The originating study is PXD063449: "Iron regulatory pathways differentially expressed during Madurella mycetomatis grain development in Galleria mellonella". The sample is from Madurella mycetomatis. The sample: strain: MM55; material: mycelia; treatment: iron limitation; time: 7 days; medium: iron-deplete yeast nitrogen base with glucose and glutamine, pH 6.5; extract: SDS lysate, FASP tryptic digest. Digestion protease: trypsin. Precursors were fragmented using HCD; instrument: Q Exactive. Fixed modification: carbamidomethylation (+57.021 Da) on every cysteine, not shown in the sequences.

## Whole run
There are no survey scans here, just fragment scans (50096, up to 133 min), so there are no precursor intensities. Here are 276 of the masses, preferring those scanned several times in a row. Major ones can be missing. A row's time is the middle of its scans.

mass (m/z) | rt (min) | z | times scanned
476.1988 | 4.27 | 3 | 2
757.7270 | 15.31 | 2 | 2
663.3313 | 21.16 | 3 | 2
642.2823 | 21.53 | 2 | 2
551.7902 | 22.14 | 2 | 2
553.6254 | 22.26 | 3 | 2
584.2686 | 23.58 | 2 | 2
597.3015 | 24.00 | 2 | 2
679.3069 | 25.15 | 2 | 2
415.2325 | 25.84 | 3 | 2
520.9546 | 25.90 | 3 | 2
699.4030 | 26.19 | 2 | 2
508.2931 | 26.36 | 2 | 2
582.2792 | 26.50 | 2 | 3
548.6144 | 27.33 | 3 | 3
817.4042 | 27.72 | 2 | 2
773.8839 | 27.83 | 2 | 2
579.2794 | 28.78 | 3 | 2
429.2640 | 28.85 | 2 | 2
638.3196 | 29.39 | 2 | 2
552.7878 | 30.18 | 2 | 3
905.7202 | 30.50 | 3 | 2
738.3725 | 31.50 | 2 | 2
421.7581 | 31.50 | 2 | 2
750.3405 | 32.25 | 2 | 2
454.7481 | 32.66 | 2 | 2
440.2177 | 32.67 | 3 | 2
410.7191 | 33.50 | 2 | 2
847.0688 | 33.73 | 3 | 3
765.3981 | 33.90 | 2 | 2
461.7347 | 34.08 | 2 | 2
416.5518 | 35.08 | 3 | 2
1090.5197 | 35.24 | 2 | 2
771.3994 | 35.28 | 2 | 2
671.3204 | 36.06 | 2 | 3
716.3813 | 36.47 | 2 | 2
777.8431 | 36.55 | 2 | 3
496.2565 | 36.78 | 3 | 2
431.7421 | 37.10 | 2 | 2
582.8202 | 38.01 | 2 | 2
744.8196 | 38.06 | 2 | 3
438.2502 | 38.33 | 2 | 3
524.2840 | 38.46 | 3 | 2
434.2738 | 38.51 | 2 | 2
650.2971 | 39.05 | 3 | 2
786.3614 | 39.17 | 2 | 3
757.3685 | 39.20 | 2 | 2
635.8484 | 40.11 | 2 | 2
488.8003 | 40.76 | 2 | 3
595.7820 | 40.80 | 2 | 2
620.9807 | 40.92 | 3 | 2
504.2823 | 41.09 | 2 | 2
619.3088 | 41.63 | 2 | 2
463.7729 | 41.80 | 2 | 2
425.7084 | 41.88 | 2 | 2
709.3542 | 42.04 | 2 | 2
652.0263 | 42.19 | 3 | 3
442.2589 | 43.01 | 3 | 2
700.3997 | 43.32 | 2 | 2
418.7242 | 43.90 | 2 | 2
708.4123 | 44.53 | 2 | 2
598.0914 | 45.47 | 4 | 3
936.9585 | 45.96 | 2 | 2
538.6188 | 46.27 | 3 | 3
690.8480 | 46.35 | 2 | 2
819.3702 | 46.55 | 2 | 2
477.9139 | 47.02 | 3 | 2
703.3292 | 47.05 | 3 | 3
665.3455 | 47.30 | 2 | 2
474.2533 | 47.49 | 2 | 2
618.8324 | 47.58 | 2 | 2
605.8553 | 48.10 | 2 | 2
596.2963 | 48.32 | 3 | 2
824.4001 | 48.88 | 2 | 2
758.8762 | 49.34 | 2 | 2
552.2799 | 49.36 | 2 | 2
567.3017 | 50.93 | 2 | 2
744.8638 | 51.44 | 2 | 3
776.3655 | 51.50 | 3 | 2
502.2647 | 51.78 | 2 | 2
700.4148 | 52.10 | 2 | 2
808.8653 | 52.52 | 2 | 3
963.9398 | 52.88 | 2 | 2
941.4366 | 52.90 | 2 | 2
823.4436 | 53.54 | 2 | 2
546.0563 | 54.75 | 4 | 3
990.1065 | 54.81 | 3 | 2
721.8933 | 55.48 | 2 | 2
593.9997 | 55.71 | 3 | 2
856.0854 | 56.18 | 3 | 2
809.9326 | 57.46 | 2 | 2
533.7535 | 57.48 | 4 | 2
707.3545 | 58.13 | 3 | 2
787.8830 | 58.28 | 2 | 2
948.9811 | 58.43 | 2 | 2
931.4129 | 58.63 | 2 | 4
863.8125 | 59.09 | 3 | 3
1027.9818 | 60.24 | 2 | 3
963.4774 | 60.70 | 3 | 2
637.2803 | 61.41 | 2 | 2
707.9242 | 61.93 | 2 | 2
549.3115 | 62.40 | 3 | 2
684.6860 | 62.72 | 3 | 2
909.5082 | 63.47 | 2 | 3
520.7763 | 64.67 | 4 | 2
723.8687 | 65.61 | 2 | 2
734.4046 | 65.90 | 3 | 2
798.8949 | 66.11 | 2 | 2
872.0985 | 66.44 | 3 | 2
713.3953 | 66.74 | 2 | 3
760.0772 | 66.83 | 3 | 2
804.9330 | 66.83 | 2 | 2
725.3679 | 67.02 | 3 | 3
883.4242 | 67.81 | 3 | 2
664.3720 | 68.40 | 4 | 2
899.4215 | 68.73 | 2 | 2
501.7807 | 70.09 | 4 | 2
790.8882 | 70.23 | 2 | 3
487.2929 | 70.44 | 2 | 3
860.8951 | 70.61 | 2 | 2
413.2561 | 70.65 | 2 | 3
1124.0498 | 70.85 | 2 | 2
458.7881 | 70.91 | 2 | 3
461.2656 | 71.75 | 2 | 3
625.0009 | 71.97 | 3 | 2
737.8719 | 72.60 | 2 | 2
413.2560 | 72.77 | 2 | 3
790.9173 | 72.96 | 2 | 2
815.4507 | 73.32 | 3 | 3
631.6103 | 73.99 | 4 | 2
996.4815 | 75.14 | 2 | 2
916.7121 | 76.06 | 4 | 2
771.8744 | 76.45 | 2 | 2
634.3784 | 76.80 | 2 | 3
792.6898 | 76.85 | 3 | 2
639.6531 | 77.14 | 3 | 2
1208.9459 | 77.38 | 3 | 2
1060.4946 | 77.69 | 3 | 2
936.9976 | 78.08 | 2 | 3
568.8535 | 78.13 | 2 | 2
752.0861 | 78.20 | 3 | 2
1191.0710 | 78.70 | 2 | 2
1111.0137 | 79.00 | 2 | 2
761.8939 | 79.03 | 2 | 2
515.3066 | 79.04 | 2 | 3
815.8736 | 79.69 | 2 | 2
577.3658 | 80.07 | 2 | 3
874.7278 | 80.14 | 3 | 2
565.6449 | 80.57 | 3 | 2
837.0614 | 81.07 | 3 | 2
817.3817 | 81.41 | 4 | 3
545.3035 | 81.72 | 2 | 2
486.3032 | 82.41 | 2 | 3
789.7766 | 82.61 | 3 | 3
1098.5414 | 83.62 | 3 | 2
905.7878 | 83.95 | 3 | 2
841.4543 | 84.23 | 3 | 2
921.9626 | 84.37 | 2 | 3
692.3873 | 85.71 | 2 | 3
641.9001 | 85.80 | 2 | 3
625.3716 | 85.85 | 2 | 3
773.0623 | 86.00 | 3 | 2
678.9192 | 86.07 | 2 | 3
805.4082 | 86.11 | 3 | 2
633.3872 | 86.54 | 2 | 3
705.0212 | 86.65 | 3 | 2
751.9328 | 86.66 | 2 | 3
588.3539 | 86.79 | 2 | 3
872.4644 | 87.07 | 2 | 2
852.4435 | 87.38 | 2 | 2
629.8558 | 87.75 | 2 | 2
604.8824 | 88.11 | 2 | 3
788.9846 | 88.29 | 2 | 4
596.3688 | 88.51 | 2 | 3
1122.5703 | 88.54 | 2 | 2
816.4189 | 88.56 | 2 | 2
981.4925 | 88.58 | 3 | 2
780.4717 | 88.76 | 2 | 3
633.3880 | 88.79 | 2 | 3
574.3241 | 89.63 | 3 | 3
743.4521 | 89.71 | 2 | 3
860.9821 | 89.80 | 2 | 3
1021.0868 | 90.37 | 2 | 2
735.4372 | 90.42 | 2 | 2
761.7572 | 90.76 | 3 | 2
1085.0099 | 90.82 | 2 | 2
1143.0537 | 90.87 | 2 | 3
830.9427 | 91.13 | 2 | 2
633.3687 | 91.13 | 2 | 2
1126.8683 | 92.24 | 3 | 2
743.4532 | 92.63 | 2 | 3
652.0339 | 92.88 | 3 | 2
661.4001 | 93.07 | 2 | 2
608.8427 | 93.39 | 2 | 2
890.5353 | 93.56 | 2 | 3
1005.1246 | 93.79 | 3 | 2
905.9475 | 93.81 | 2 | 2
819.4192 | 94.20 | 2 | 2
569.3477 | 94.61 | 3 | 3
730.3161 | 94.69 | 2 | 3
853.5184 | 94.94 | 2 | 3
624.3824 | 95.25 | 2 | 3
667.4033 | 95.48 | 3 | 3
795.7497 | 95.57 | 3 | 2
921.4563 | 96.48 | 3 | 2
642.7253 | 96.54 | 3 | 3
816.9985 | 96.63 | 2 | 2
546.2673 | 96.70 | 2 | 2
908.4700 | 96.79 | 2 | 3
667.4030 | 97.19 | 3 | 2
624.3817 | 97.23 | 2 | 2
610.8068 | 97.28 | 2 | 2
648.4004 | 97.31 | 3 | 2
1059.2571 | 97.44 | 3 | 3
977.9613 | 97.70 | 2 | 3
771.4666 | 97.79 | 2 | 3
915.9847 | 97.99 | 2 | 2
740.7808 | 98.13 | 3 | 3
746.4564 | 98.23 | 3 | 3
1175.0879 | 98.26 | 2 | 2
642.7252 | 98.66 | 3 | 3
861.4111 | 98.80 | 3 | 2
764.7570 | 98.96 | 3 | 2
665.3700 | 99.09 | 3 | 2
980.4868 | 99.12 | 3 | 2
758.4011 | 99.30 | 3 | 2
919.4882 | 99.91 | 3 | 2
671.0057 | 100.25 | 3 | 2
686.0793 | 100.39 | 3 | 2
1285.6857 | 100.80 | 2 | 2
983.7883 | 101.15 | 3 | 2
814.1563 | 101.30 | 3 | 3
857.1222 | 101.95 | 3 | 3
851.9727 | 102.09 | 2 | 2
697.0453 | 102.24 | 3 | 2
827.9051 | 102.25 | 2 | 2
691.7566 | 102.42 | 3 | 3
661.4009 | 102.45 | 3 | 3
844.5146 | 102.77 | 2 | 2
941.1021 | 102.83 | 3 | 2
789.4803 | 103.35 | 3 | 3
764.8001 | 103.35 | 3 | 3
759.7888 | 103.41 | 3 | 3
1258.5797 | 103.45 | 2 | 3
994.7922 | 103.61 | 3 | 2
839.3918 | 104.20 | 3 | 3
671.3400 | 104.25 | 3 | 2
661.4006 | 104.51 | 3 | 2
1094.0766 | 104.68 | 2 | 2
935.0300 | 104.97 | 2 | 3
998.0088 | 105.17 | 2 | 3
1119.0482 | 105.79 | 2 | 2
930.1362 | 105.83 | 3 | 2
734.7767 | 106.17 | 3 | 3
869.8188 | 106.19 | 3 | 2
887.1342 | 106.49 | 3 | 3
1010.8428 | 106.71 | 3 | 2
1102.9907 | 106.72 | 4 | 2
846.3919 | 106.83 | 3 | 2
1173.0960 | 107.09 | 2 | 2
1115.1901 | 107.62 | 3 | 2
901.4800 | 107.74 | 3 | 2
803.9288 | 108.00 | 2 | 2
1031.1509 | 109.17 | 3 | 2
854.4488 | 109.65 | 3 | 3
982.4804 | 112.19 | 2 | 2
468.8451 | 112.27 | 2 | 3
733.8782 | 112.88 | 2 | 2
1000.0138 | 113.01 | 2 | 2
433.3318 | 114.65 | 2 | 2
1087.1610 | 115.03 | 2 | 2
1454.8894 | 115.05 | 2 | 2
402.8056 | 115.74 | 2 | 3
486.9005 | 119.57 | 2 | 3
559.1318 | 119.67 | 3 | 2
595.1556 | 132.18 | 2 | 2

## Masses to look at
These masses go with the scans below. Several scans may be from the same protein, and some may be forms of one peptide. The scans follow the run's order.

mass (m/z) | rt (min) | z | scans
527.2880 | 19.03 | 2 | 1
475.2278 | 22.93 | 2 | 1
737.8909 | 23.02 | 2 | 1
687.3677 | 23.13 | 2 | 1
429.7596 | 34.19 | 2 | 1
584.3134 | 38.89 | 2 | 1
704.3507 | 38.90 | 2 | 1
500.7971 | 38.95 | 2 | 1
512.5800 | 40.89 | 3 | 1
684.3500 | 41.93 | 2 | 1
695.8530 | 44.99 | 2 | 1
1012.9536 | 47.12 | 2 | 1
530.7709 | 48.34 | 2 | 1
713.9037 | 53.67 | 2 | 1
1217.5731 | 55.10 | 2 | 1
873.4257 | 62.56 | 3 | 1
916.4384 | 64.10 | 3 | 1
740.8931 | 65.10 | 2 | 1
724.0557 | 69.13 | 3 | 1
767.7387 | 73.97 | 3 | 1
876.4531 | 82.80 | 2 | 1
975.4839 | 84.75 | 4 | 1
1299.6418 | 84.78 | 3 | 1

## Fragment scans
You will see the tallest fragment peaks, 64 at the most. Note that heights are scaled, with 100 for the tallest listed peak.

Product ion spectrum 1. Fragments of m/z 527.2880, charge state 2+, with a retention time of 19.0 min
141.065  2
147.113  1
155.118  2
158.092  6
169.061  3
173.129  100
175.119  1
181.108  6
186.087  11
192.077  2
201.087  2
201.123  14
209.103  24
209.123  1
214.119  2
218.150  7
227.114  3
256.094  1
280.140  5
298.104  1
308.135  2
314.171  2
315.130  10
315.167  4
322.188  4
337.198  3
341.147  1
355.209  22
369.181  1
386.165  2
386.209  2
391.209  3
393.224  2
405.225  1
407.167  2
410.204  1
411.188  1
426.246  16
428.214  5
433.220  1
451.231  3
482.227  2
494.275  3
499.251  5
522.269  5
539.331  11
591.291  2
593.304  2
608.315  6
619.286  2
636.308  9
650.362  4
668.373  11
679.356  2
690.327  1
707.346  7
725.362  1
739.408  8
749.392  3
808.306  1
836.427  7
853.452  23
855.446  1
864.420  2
Labelled peaks:
y1 +K 147.113
y2 +A 218.150
y3 +H 355.209
y4 +A 426.246
y5 +I 539.331
y6 +E 668.373
y7 +A 739.408
y8 +N 853.452
b2 +TV 201.123
b3 +N 315.167
b8 836.427
y3-H2O 337.198
y6-H2O 650.362
b4-NH3 369.181
b8-NH3++ 410.204
a2 173.129
int NA-CO 158.092
int AH-CO 181.108
int NA 186.087
int AE 201.087
int AH 209.103
int VN 214.119
int AHA 280.140
int AEI 314.171
int NAE 315.130
int IAH 322.188
int IAHA 393.224
int NAEI 428.214
int EIAH 451.231
Best candidate: TVNAEIAHAK, 99%
Protein: pyridoxal 5'-phosphate synthase (glutamine hydrolyzing) (MMYC01_203934, A0A175WCW2)

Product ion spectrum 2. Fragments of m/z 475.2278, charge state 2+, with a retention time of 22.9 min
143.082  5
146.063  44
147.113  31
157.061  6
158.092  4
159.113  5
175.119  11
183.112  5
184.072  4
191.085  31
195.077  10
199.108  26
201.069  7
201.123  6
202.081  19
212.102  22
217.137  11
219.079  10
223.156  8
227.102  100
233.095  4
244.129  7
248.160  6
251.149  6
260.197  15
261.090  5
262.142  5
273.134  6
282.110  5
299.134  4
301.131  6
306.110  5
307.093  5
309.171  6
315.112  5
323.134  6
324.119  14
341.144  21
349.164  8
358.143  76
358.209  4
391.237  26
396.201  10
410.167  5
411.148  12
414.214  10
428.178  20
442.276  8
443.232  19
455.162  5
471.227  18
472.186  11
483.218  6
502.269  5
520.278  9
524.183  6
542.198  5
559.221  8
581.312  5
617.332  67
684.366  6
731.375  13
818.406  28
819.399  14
Labelled peaks:
y1 +K 147.113
y2 +I 260.197
y3 +M 391.237
y4 +E 520.278
y5 +P 617.332
y5++ 309.171
y6 +N 731.375
y7 +S 818.406
b2 +MS 219.079
b5 +NPE 559.221
y4-H2O 502.269
b2-H2O 201.069
b3-H2O 315.112
a2 191.085
int SNP 299.134
int NPE-H2O 323.134
int NPE 341.144
int PEM 358.143
int SNPE 428.178
int PEMI 471.227
int NPEM 472.186
Best candidate: MSNPEMIK, 99%
Protein: pyridoxal 5'-phosphate synthase (glutamine hydrolyzing) (MMYC01_203934, A0A175WCW2)

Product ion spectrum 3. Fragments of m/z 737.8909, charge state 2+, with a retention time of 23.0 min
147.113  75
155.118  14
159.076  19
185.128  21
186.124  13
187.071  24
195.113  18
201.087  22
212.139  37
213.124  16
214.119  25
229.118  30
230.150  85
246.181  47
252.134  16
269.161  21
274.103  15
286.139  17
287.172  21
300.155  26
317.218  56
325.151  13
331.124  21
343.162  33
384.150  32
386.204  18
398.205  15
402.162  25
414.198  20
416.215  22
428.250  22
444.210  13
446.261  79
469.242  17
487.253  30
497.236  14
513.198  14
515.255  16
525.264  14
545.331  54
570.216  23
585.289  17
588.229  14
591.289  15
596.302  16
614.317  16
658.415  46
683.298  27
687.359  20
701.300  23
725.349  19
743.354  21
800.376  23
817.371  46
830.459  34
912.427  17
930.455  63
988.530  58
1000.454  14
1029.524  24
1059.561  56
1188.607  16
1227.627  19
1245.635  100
Labelled peaks:
y1 +K 147.113
y2 +V 246.181
y3 +A 317.218
y4 +E 446.261
y5 +V 545.331
y6 +I 658.415
y8 +GD 830.459
y10 +GT 988.530
y11 +A 1059.561
y12 +E 1188.607
y13 +G 1245.635
y14++ +K 687.359
b2 +TK 230.150
b3 +G 287.172
b4 +E 416.215
b5 +A 487.253
b9 817.371
b10 +I 930.455
b11 +V 1029.524
y4-H2O 428.250
y13-H2O 1227.627
y13-H2O++ 614.317
b2-H2O 212.139
b2-NH3 213.124
b3-H2O 269.161
b4-H2O 398.205
b5-H2O 469.242
b8-NH3++ 343.162
b10-H2O 912.427
int GT 159.076
int KG 186.124
int GE 187.071
int EA 201.087
int DI 229.118
int TGD 274.103
int GDI 286.139
int VEA 300.155
int GTGD 331.124
int KGEA 386.204
Best candidate: TKGEAGTGDIVEAVK, 99%
Protein: pyridoxal 5'-phosphate synthase (glutamine hydrolyzing) (MMYC01_203934, A0A175WCW2)

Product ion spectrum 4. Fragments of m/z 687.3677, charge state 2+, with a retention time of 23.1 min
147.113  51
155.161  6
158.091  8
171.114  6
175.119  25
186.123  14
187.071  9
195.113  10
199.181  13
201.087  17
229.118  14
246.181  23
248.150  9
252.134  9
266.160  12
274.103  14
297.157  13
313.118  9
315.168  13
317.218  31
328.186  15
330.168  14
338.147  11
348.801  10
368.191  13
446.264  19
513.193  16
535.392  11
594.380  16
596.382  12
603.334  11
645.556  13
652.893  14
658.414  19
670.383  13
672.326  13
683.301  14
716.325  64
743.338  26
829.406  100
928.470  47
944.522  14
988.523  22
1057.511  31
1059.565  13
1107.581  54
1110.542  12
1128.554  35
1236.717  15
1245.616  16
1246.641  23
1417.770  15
Compared with scan 3, the neutral mass is about 101.05 Da lighter. The peaks in common include scan 3's y1, y2, y3, y4, y6, y10, y11 and y13. Shifted by that mass: that scan's b3 to 186.123 (b2 here), b4 to 315.168 (b3 here), b9 to 716.325 (b8 here), b10 to 829.406 (b9 here), b11 to 928.470 (b10 here).
Labelled peaks:
y1 +K 147.113
y2 +V 246.181
y3 +A 317.218
y4 +E 446.264
y6 +IV 658.414
y10 988.523
y11 +A 1059.565
y13 +GE 1245.616
b2 +KG 186.123
b3 +E 315.168
b8 716.325
b9 +I 829.406
b10 +V 928.470
b11 +E 1057.511
b12 +A 1128.554
b3-H2O 297.157
b4-H2O 368.191
b12-H2O 1110.542
int AV 171.114
int GE 187.071
int EA 201.087
int DI 229.118
int TGD 274.103
int DIV 328.186
Best candidate: KGEAGTGDIVEAVK, 99%
Protein: pyridoxal 5'-phosphate synthase (glutamine hydrolyzing) (MMYC01_203934, A0A175WCW2)

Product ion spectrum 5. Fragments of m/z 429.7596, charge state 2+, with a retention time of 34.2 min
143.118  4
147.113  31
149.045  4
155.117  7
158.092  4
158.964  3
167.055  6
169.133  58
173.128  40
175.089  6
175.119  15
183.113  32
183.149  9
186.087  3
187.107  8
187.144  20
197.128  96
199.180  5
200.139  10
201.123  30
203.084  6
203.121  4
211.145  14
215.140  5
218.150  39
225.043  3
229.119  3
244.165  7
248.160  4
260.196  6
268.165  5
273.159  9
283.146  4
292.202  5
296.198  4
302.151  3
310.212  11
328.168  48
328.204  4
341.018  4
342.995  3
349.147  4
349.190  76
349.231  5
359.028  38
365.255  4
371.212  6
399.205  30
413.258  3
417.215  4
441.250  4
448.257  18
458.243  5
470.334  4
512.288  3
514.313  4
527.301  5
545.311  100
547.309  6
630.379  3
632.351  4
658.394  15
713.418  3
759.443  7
Labelled peaks:
y1 +K 147.113
y2 +A 218.150
y3 +M 349.190
y4 +V 448.257
y5 +P 545.311
y5++ 273.159
y6 +I 658.394
y7 +T 759.443
b2 +VT 201.123
y2-H2O 200.139
b2-H2O 183.113
b3-H2O 296.198
a2 173.128
int PV-CO 169.133
int MA-CO 175.089
int IP-CO 183.149
int TI-CO 187.144
int PV 197.128
int MA 203.084
int IP 211.145
int TI 215.140
int VMA 302.151
int IPV 310.212
int PVM 328.168
int PVMA 399.205
int IPVM 441.250
Best candidate: VTIPVMAK, 99%
Protein: pyridoxal 5'-phosphate synthase (glutamine hydrolyzing) (MMYC01_203934, A0A175WCW2)

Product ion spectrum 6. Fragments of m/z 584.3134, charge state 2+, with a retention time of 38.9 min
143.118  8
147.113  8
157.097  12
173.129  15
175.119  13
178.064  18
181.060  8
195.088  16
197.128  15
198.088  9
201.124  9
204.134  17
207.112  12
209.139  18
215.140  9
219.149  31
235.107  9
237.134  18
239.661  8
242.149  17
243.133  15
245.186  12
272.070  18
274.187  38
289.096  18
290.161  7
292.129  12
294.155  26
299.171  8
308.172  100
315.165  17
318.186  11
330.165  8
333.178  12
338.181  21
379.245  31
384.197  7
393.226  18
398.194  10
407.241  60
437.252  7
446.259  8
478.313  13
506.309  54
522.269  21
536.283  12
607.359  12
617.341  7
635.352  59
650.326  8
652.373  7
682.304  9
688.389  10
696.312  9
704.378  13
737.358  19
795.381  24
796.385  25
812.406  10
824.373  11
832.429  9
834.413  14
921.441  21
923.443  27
Labelled peaks:
y2 +IL 245.186
b3 +IGH 308.172
b4 +V 407.241
b5 +V 506.309
b6 +E 635.352
b7 +C 795.381
b7++ 398.194
b8 +Q 923.443
b3-H2O 290.161
b6-H2O 617.341
a2 143.118
a4 379.245
a5 478.313
a6 607.359
int GHV 294.155
int GHVV 393.226
b7 isotope 796.385
Best candidate: IGHVVECQIL, 99%
Protein: pyridoxal 5'-phosphate synthase (glutamine hydrolyzing) (MMYC01_203934, A0A175WCW2)

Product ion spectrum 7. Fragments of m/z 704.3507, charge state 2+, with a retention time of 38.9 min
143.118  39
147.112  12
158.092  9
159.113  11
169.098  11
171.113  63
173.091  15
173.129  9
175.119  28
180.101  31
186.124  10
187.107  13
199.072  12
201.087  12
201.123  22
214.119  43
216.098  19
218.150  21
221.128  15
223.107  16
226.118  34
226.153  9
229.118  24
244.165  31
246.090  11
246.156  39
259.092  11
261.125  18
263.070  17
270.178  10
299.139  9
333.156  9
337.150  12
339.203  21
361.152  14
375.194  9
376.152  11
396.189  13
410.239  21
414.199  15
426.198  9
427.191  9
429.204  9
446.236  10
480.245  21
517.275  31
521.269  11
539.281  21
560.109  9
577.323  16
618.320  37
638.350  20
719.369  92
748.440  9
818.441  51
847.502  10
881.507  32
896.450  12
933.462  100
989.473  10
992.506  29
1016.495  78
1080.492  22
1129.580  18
Labelled peaks:
y1 +R 175.119
y2 +A 246.156
y3 +E 375.194
y4 +A 446.236
y5 +A 517.275
y6 +T 618.320
y7 +T 719.369
y8 +V 818.441
y9 +D 933.462
y10 +M(ox) 1080.492
b3 +GGV 214.119
y1-NH3 158.092
y4-NH3 429.204
y10-CH4SO 1016.495
y11-CH4SO 1129.580
b5-CH4SO 410.239
a3 186.124
int GVI 270.178
int IM(ox)D 376.152
Best candidate: GGVIM(ox)DVTTAAEAR picked at isotope +1, 99%
Protein: pyridoxal 5'-phosphate synthase (glutamine hydrolyzing) (MMYC01_203934, A0A175WCW2)

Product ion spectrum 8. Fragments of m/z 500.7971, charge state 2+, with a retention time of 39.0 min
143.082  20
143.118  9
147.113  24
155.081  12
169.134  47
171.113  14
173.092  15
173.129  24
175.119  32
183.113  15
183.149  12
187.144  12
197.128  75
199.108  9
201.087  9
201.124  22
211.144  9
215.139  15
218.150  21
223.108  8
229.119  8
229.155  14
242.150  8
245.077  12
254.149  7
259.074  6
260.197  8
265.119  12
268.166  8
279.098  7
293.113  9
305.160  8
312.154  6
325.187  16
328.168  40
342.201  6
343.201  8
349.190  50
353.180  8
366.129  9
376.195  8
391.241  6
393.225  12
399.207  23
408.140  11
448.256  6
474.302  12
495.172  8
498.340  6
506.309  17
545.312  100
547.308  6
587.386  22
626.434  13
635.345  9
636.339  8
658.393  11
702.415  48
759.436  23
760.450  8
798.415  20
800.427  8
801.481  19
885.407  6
Compared with scan 5, this peptide measures about 142.08 Da heavier. Shared peaks include scan 5's y1, y2, y3, y4, y5, y6 and y7. Shifted by that mass: scan 5's b2 to 343.201 (b4 here).
Labelled peaks:
y1 +K 147.113
y2 +A 218.150
y3 +M 349.190
y4 +V 448.256
y5 +P 545.312
y6 +I 658.393
y7 +T 759.436
b2 +AA 143.082
b3 +V 242.150
b4 +T 343.201
y2-NH3 201.124
b4-H2O 325.187
int PVM 328.168
int PVMA 399.207
Best candidate: AAVTIPVMAK, 99%
Protein: pyridoxal 5'-phosphate synthase (glutamine hydrolyzing) (MMYC01_203934, A0A175WCW2)

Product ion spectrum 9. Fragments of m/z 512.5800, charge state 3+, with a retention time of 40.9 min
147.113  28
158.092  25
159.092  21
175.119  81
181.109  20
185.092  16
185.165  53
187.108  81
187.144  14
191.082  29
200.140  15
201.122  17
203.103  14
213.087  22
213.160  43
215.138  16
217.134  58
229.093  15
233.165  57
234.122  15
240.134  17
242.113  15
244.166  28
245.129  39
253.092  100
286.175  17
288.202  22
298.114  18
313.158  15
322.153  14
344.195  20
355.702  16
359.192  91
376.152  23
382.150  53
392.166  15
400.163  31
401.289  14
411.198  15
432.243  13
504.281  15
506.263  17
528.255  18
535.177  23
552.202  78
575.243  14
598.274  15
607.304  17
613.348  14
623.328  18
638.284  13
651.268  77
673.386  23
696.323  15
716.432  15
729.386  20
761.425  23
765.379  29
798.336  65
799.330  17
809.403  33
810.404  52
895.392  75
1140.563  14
Labelled peaks:
y1 +R 175.119
y3 +GC 392.166
y4 +C 552.202
y5 +V 651.268
y6 +F 798.336
y7 +P 895.392
b2 +HD 253.092
b3 +F 400.163
b4 +K 528.255
y1-NH3 158.092
y4-NH3 535.177
b3-H2O 382.150
b5-H2O 623.328
int PFV 344.195
int DFKI 504.281
Best candidate: HDFKIPFVCGCR, 99%
Protein: pyridoxal 5'-phosphate synthase (glutamine hydrolyzing) (MMYC01_203934, A0A175WCW2)

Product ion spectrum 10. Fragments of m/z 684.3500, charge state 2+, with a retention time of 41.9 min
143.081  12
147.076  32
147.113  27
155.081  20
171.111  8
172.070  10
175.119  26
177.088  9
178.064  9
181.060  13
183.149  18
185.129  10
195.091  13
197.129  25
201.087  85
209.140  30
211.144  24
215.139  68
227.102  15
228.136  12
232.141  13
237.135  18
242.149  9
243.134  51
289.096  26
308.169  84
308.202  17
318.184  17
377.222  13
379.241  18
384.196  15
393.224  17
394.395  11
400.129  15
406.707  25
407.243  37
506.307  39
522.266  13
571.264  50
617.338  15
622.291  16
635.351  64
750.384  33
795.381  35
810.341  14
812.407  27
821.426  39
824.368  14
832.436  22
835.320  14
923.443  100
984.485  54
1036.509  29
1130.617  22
Against scan 6, this peptide measures about 200.07 Da heavier. The peaks in common include that scan's b3, b4, b5, b6, b7 and b8.
Labelled peaks:
b2 +IG 171.111
b3 +H 308.169
b4 +V 407.243
b5 +V 506.307
b6 +E 635.351
b6++ 318.184
b7 +C 795.381
b8 +Q 923.443
b9 +I 1036.509
y2-H2O 201.087
b6-H2O 617.338
int GHVV 393.224
Best candidate: IGHVVECQILEA, 99%
Protein: pyridoxal 5'-phosphate synthase (glutamine hydrolyzing) (MMYC01_203934, A0A175WCW2)

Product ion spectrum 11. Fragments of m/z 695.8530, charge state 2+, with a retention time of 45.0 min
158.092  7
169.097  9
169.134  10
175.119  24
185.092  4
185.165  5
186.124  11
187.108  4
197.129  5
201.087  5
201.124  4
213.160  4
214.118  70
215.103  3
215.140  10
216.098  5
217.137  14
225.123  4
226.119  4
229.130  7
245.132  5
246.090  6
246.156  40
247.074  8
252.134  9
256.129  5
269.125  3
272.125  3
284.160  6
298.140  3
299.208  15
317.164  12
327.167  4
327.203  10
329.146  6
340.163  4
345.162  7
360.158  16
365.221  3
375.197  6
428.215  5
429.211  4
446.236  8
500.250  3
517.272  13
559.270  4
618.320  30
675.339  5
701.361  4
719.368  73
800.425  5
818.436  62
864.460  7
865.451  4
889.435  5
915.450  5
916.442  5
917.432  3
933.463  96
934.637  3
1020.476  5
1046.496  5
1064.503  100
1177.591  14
Labelled peaks:
y1 +R 175.119
y2 +A 246.156
y3 +E 375.197
y4 +A 446.236
y5 +A 517.272
y6 +T 618.320
y7 +T 719.368
y8 +V 818.436
y9 +D 933.463
y10 +M 1064.503
y11 +I 1177.591
b3 +GGV 214.118
b4 +I 327.203
y1-NH3 158.092
y2-NH3 229.130
y4-NH3 429.211
y5-NH3 500.250
y7-H2O 701.361
y8-H2O 800.425
y9-H2O 915.450
y9-NH3 916.442
y10-H2O 1046.496
a3 186.124
a4 299.208
int VI-CO 185.165
int DV-CO 187.108
int AE 201.087
int VT 201.124
int VI 213.160
int DV 215.103
int IM-CO 217.137
int IM 245.132
int MD 247.074
int AAE 272.125
int IMD 360.158
Best candidate: GGVIMDVTTAAEAR, 99%
Protein: pyridoxal 5'-phosphate synthase (glutamine hydrolyzing) (MMYC01_203934, A0A175WCW2)

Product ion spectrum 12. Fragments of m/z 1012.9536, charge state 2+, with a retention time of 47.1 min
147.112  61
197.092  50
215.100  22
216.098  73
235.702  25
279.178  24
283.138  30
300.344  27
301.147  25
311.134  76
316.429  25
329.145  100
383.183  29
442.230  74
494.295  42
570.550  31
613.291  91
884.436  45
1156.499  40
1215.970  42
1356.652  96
Labelled peaks:
y1 +K 147.112
y4 +FTV 494.295
y11 1156.499
b2 +(ac)-AT 215.100
b3 +N 329.145
b4 +L 442.230
b6 +NG 613.291
b2-H2O 197.092
b3-H2O 311.134
a3 301.147
int TN 216.098
Best candidate: (ac)-ATNLNGAANGSSSNDDFTVK, 90%
Protein: pyridoxal 5'-phosphate synthase (glutamine hydrolyzing) (MMYC01_203934, A0A175WCW2)

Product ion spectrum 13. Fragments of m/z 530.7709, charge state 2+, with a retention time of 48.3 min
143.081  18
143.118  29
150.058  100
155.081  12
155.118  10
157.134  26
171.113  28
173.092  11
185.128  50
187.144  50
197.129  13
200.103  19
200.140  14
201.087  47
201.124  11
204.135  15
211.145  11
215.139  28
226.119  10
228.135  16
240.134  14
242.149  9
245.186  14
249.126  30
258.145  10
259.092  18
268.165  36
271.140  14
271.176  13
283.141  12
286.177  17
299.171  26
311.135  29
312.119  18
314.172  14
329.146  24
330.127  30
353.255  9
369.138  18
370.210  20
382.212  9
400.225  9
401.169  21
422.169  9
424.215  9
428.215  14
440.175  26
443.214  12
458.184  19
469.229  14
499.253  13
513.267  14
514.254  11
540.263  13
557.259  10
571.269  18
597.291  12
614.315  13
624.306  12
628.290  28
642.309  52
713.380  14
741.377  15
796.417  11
Labelled peaks:
y1 +M 150.058
y2 +V 249.126
b2 +IA 185.128
b3 +E 314.172
b4 +E 443.214
b5 +A 514.254
b6 +G 571.269
b7 +A 642.309
b8 +V 741.377
b7-H2O 624.306
a2 157.134
a3 286.177
a7 614.315
a8 713.380
int AGA 200.103
int GAV 228.135
int AVA 242.149
int AGAV 299.171
int AEE-H2O 312.119
int EAGA 329.146
int AEE 330.127
int AEEA 401.169
Best candidate: IAEEAGAVAVM, 99%
Protein: pyridoxal 5'-phosphate synthase (glutamine hydrolyzing) (MMYC01_203934, A0A175WCW2)

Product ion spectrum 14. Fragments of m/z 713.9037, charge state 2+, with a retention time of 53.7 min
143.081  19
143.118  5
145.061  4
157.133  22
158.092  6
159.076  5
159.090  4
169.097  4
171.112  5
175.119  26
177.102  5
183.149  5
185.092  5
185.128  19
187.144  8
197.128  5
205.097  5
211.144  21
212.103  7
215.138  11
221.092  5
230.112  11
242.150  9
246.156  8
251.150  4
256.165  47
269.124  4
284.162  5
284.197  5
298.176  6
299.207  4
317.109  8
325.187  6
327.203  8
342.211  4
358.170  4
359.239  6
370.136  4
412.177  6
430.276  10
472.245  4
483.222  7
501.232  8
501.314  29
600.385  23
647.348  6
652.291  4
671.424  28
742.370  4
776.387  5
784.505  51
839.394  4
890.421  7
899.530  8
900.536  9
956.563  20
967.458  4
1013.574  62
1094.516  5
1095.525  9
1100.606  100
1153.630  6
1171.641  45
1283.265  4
Labelled peaks:
y1 +R 175.119
y2 +A 246.156
y3 +L 359.239
y4 +A 430.276
y5 +A 501.314
y6 +V 600.385
y7 +A 671.424
y8 +L 784.505
y9 +D 899.530
y11 +GG 1013.574
y12 +S 1100.606
y13 +A 1171.641
b2 +AA 143.081
b3 +L 256.165
b4 +A 327.203
y1-NH3 158.092
y3-NH3 342.211
y13-H2O 1153.630
a4 299.207
int AV-CO 143.118
int SG 145.061
int AL-CO 157.133
int AS 159.076
int AV 171.112
int AL 185.128
int AVA 242.150
int LAV 284.197
int SGGD 317.109
Best candidate: AALASGGDLAVAALAR, 99%
Protein: pyridoxal 5'-phosphate synthase (glutamine hydrolyzing) (MMYC01_203934, A0A175WCW2)

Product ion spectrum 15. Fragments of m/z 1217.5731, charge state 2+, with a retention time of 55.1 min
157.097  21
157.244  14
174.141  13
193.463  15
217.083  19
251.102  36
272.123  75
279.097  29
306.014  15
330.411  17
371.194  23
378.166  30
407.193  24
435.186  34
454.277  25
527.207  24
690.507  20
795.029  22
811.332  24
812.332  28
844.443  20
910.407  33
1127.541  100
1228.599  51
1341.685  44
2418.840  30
Labelled peaks:
y4 454.277
y7 +DQF 844.443
y10 +PAD 1127.541
y11 +T 1228.599
y12 +L 1341.685
b2 +GV 157.097
b3 +D 272.123
b4 +Y 435.186
a4 407.193
int ES 217.083
int DY-CO 251.102
int DY 279.097
int VDY 378.166
int PADDQ 527.207
Best candidate: GVDYVDESEVLTPADDQFHVAK, 90%
Protein: pyridoxal 5'-phosphate synthase (glutamine hydrolyzing) (MMYC01_203934, A0A175WCW2)

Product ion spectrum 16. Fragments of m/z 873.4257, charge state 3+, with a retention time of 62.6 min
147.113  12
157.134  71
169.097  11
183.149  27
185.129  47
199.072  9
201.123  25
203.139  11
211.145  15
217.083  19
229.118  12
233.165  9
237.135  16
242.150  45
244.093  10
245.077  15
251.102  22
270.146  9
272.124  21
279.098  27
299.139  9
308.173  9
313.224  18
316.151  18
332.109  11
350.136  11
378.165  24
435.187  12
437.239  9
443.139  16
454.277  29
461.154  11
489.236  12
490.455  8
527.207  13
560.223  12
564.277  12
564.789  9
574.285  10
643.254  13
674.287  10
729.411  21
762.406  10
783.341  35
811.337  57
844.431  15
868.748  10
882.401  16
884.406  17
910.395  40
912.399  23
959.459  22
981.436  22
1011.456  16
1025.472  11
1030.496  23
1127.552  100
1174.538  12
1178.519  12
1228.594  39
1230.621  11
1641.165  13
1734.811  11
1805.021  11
Relative to scan 15, the neutral mass is about 184.12 Da heavier. Shared peaks include that scan's y4, y7, y10 and y11.
Labelled peaks:
y1 +K 147.113
y4 +HVA 454.277
y6 +QF 729.411
y7 +D 844.431
y8 +D 959.459
y9 +A 1030.496
y10 +P 1127.552
y10++ 564.277
y11 +T 1228.594
b2 +AL 185.129
b3 +G 242.150
b11 1178.519
y2-NH3 201.123
a2 157.134
int TPA 270.146
int GVD 272.124
int HVA 308.173
int SEV 316.151
int DES 332.109
int VDY 378.165
int GVDY 435.187
int DESE 461.154
int PADDQ 527.207
Best candidate: ALGVDYVDESEVLTPADDQFHVAK, 90%
Protein: pyridoxal 5'-phosphate synthase (glutamine hydrolyzing) (MMYC01_203934, A0A175WCW2)

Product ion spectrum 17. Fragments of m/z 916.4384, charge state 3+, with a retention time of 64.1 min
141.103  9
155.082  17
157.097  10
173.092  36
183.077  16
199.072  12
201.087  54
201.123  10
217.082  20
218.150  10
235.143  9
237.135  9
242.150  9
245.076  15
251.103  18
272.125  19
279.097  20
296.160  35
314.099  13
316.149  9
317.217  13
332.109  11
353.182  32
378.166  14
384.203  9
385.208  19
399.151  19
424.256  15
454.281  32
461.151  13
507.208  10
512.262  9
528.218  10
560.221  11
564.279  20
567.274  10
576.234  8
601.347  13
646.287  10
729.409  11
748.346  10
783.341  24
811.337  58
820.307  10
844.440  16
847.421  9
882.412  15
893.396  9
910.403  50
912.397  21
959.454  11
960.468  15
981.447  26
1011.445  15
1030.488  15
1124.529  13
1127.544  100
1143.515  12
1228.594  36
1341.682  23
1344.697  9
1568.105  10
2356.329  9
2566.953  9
Relative to scan 16, the neutral mass is about 129.04 Da heavier. Recurring here: that scan's y4, y6, y7, y8, y9, y10, y10++ and y11.
Labelled peaks:
y2 +AK 218.150
y3 +V 317.217
y4 +H 454.281
y5 +F 601.347
y6 +Q 729.409
y7 +D 844.440
y8 +D 959.454
y9 +A 1030.488
y10 +P 1127.544
y10++ 564.279
y11 +T 1228.594
y12 +L 1341.682
b2 +EA 201.087
b7 748.346
b8 +V 847.421
y2-NH3 201.123
b2-H2O 183.077
b3-H2O 296.160
b4-H2O 353.182
b6-H2O 567.274
a2 173.092
int GV 157.097
int ES-H2O 199.072
int ES 217.082
int HV 237.135
int ALG 242.150
int DE 245.076
int DY-CO 251.103
int GVD 272.125
int DY 279.097
int DES-H2O 314.099
int SEV 316.149
int DES 332.109
int VDY 378.166
int FHV 384.203
int LGVD 385.208
int PADD 399.151
int DESE 461.151
int YVDE 507.208
int QFHV 512.262
int DQFH 528.218
Best candidate: EALGVDYVDESEVLTPADDQFHVAK, 99%
Protein: pyridoxal 5'-phosphate synthase (glutamine hydrolyzing) (MMYC01_203934, A0A175WCW2)

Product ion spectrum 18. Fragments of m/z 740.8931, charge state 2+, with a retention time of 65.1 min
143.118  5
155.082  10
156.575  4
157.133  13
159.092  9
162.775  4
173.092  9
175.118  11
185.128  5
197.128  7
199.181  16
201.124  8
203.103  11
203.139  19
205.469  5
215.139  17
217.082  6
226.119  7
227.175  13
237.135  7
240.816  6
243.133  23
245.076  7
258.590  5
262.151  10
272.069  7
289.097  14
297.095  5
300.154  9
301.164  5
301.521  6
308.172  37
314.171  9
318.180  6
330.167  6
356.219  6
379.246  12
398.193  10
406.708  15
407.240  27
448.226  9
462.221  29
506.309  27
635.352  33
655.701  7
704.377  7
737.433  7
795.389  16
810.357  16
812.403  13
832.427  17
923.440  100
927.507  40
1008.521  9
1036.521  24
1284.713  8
Relative to scan 10, this peptide measures about 113.09 Da heavier. Shared peaks include that scan's b3, b4, b5, b6, b6++, b7, b8 and b9.
Labelled peaks:
y2 +AL 203.139
b3 +IGH 308.172
b4 +V 407.240
b5 +V 506.309
b6 +E 635.352
b6++ 318.180
b7 +C 795.389
b7++ 398.193
b8 +Q 923.440
b8++ 462.221
b9 +I 1036.521
y2-H2O 185.128
y3-H2O 314.171
a2 143.118
a4 379.246
int IL-CO 199.181
int LE-CO 215.139
int IL 227.175
int HV 237.135
int LE 243.133
int CQ 289.097
int ILE 356.219
Best candidate: IGHVVECQILEAL, 99%
Protein: pyridoxal 5'-phosphate synthase (glutamine hydrolyzing) (MMYC01_203934, A0A175WCW2)

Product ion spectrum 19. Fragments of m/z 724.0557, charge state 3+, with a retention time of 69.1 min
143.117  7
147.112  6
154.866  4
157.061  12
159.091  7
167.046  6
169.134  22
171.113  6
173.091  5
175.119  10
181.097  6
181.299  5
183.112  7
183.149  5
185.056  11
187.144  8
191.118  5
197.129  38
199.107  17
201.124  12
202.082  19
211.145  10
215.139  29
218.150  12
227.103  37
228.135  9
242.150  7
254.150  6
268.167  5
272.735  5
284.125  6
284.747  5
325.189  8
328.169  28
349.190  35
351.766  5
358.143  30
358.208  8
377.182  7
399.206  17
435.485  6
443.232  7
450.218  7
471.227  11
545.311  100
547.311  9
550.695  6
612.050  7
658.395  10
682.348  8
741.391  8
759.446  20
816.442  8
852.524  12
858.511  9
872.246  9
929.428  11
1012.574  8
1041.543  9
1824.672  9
Compared with scan 8, the neutral mass is about 1169.57 Da heavier. The peaks in common include that scan's y1, y2, y3, y5, y6 and y7.
Labelled peaks:
y1 +K 147.112
y2 +A 218.150
y3 +M 349.190
y5 +PV 545.311
y6 +I 658.395
y7 +T 759.446
y8 +V 858.511
b2 +SN 202.082
y2-NH3 201.124
b2-NH3 185.056
int AAV 242.150
int PVM 328.169
int PEM 358.143
int PVMA 399.206
int PEMI 471.227
Best candidate: SNPEMIKEIQAAVTIPVMAK, 90%
Protein: pyridoxal 5'-phosphate synthase (glutamine hydrolyzing) (MMYC01_203934, A0A175WCW2)

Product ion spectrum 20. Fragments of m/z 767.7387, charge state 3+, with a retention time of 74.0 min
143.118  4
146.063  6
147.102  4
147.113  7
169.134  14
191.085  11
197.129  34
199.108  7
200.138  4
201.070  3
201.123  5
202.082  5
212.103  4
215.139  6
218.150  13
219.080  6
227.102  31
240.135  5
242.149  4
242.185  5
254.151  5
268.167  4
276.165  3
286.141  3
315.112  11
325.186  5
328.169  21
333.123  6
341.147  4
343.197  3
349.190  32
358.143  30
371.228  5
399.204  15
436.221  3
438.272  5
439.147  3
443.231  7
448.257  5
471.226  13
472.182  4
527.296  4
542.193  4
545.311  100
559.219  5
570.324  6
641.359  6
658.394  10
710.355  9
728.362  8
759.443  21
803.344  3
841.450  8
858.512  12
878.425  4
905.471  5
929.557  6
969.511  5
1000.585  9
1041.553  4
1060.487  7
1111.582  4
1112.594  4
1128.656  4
Compared with scan 19, this peptide measures about 131.05 Da heavier. Shared peaks include that scan's y1, y2, y3, y5, y6, y7 and y8. Shifted by that mass: scan 19's b2 to 333.123 (b3 here).
Labelled peaks:
y1 +K 147.113
y2 +A 218.150
y3 +M 349.190
y4 +V 448.257
y5 +P 545.311
y6 +I 658.394
y7 +T 759.443
y8 +V 858.512
y9 +A 929.557
y10 +A 1000.585
b2 +MS 219.080
b3 +N 333.123
b5 +PE 559.219
b7 +MI 803.344
b9 +KE 1060.487
y2-H2O 200.138
y2-NH3 201.123
b2-H2O 201.070
b3-H2O 315.112
b5-NH3 542.193
a2 191.085
int PV-CO 169.134
int PV 197.129
int PE-CO 199.108
int SN 202.082
int NP 212.103
int TI 215.139
int PE 227.102
int IQ 242.149
int IK 242.185
int PVM 328.169
int NPE 341.147
int AAVT 343.197
int PEM 358.143
int IKE 371.228
int PVMA 399.204
int PEMI 471.226
int PEMIKE 728.362
Best candidate: MSNPEMIKEIQAAVTIPVMAK, 99%
Protein: pyridoxal 5'-phosphate synthase (glutamine hydrolyzing) (MMYC01_203934, A0A175WCW2)

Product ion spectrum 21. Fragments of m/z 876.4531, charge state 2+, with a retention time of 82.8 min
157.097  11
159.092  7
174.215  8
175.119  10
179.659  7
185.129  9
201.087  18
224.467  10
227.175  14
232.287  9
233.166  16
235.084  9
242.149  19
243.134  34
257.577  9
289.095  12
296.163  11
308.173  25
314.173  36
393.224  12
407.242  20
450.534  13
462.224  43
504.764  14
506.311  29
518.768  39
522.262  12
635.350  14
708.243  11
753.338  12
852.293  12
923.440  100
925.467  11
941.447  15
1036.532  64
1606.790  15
Against scan 18, this peptide measures about 271.12 Da heavier. The peaks in common include scan 18's b3, b4, b5, b6, b8, b8++ and b9.
Labelled peaks:
b3 +IGH 308.173
b4 +V 407.242
b5 +V 506.311
b6 +E 635.350
b8 +CQ 923.440
b8++ 462.224
b9 +I 1036.532
b9++ 518.768
int GV 157.097
int AL 185.129
int EA 201.087
int IL 227.175
int QI 242.149
int LE 243.134
int LEA-H2O 296.163
int LEA 314.173
int GHVV 393.224
Best candidate: IGHVVECQILEALGVD, 85%
Protein: pyridoxal 5'-phosphate synthase (glutamine hydrolyzing) (MMYC01_203934, A0A175WCW2)

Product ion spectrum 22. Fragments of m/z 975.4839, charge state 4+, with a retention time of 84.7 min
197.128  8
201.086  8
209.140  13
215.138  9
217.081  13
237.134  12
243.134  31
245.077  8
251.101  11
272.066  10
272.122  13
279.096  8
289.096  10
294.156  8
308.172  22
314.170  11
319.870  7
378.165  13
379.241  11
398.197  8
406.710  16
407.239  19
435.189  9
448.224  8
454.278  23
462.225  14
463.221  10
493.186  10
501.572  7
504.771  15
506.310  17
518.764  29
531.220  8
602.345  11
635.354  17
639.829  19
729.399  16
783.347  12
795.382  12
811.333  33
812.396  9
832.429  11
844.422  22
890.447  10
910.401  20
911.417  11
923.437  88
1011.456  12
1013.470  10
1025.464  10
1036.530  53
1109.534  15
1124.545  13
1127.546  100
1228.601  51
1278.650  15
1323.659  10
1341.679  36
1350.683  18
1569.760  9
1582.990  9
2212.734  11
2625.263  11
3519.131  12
Labelled peaks:
y4 454.278
y6 +QF 729.399
y7 +D 844.422
y10 +PAD 1127.546
y11 +T 1228.601
y12 +L 1341.679
b3 +IGH 308.172
b4 +V 407.239
b5 +V 506.310
b6 +E 635.354
b7 +C 795.382
b7++ 398.197
b8 +Q 923.437
b8++ 462.225
b9 +I 1036.530
b9++ 518.764
b11 +LE 1278.650
b11++ 639.829
y9-NH3 1013.470
y10-H2O 1109.534
y12-H2O 1323.659
int LT-H2O 197.128
int EA 201.086
int HV-CO 209.140
int LT 215.138
int ES 217.081
int HV 237.134
int LE 243.134
int DE 245.077
int DY-CO 251.101
int GVD 272.122
int DY 279.096
int CQ 289.096
int GHV 294.156
int LEA 314.170
int VDY 378.165
int GVDY 435.189
int ECQI 531.220
Best candidate: IGHVVECQILEALGVDYVDESEVLTPADDQFHVAK picked at isotope +3, 90%
Protein: pyridoxal 5'-phosphate synthase (glutamine hydrolyzing) (MMYC01_203934, A0A175WCW2)

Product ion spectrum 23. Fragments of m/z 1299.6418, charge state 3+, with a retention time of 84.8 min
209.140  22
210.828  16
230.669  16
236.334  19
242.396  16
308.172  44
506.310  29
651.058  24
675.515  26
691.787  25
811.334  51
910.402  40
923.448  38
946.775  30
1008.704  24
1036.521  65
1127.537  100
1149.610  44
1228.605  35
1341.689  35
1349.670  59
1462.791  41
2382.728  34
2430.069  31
Labelled peaks:
y10 1127.537
y11 +T 1228.605
y12 +L 1341.689
b3 +IGH 308.172
b5 +VV 506.310
b8 +ECQ 923.448
b9 +I 1036.521
b10 +L 1149.610
b12 +EA 1349.670
b13 +L 1462.791
Best candidate: IGHVVECQILEALGVDYVDESEVLTPADDQFHVAK picked at isotope +1, 90%
Protein: pyridoxal 5'-phosphate synthase (glutamine hydrolyzing) (MMYC01_203934, A0A175WCW2)

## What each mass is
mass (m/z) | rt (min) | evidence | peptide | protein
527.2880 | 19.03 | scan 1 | TVNAEIAHAK | pyridoxal 5'-phosphate synthase (glutamine hydrolyzing) (A0A175WCW2)
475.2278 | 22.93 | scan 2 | MSNPEMIK | pyridoxal 5'-phosphate synthase (glutamine hydrolyzing) (A0A175WCW2)
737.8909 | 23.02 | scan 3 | TKGEAGTGDIVEAVK | pyridoxal 5'-phosphate synthase (glutamine hydrolyzing) (A0A175WCW2)
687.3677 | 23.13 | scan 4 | KGEAGTGDIVEAVK | pyridoxal 5'-phosphate synthase (glutamine hydrolyzing) (A0A175WCW2)
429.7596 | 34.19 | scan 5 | VTIPVMAK | pyridoxal 5'-phosphate synthase (glutamine hydrolyzing) (A0A175WCW2)
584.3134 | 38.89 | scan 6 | IGHVVECQIL | pyridoxal 5'-phosphate synthase (glutamine hydrolyzing) (A0A175WCW2)
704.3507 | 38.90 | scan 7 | GGVIM(ox)DVTTAAEAR picked at isotope +1 | pyridoxal 5'-phosphate synthase (glutamine hydrolyzing) (A0A175WCW2)
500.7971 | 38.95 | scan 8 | AAVTIPVMAK | pyridoxal 5'-phosphate synthase (glutamine hydrolyzing) (A0A175WCW2)
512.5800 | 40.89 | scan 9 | HDFKIPFVCGCR | pyridoxal 5'-phosphate synthase (glutamine hydrolyzing) (A0A175WCW2)
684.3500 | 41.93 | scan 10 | IGHVVECQILEA | pyridoxal 5'-phosphate synthase (glutamine hydrolyzing) (A0A175WCW2)
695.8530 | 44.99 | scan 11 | GGVIMDVTTAAEAR | pyridoxal 5'-phosphate synthase (glutamine hydrolyzing) (A0A175WCW2)
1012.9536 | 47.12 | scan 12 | (ac)-ATNLNGAANGSSSNDDFTVK | pyridoxal 5'-phosphate synthase (glutamine hydrolyzing) (A0A175WCW2)
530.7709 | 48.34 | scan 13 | IAEEAGAVAVM | pyridoxal 5'-phosphate synthase (glutamine hydrolyzing) (A0A175WCW2)
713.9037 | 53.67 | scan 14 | AALASGGDLAVAALAR | pyridoxal 5'-phosphate synthase (glutamine hydrolyzing) (A0A175WCW2)
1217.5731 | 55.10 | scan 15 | GVDYVDESEVLTPADDQFHVAK | pyridoxal 5'-phosphate synthase (glutamine hydrolyzing) (A0A175WCW2)
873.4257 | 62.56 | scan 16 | ALGVDYVDESEVLTPADDQFHVAK | pyridoxal 5'-phosphate synthase (glutamine hydrolyzing) (A0A175WCW2)
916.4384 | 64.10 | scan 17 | EALGVDYVDESEVLTPADDQFHVAK | pyridoxal 5'-phosphate synthase (glutamine hydrolyzing) (A0A175WCW2)
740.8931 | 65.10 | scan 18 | IGHVVECQILEAL | pyridoxal 5'-phosphate synthase (glutamine hydrolyzing) (A0A175WCW2)
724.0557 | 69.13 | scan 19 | SNPEMIKEIQAAVTIPVMAK | pyridoxal 5'-phosphate synthase (glutamine hydrolyzing) (A0A175WCW2)
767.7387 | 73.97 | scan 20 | MSNPEMIKEIQAAVTIPVMAK | pyridoxal 5'-phosphate synthase (glutamine hydrolyzing) (A0A175WCW2)
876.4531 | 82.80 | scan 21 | IGHVVECQILEALGVD | pyridoxal 5'-phosphate synthase (glutamine hydrolyzing) (A0A175WCW2)
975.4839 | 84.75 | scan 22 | IGHVVECQILEALGVDYVDESEVLTPADDQFHVAK picked at isotope +3 | pyridoxal 5'-phosphate synthase (glutamine hydrolyzing) (A0A175WCW2)
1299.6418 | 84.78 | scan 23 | IGHVVECQILEALGVDYVDESEVLTPADDQFHVAK picked at isotope +1 | pyridoxal 5'-phosphate synthase (glutamine hydrolyzing) (A0A175WCW2)

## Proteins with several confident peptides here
- Scans 1, 2, 3, 4, 5, 6, 7, 8, 9, 10, 11, 12, 13, 14, 15, 16, 17, 18, 19, 20, 21, 22 and 23: 21 peptides of pyridoxal 5'-phosphate synthase (glutamine hydrolyzing) (MMYC01_203934, A0A175WCW2). These scans cover residues 2-21, 30-54, 72-92, 95-141, 159-173 and 177-202 of its 313 residues.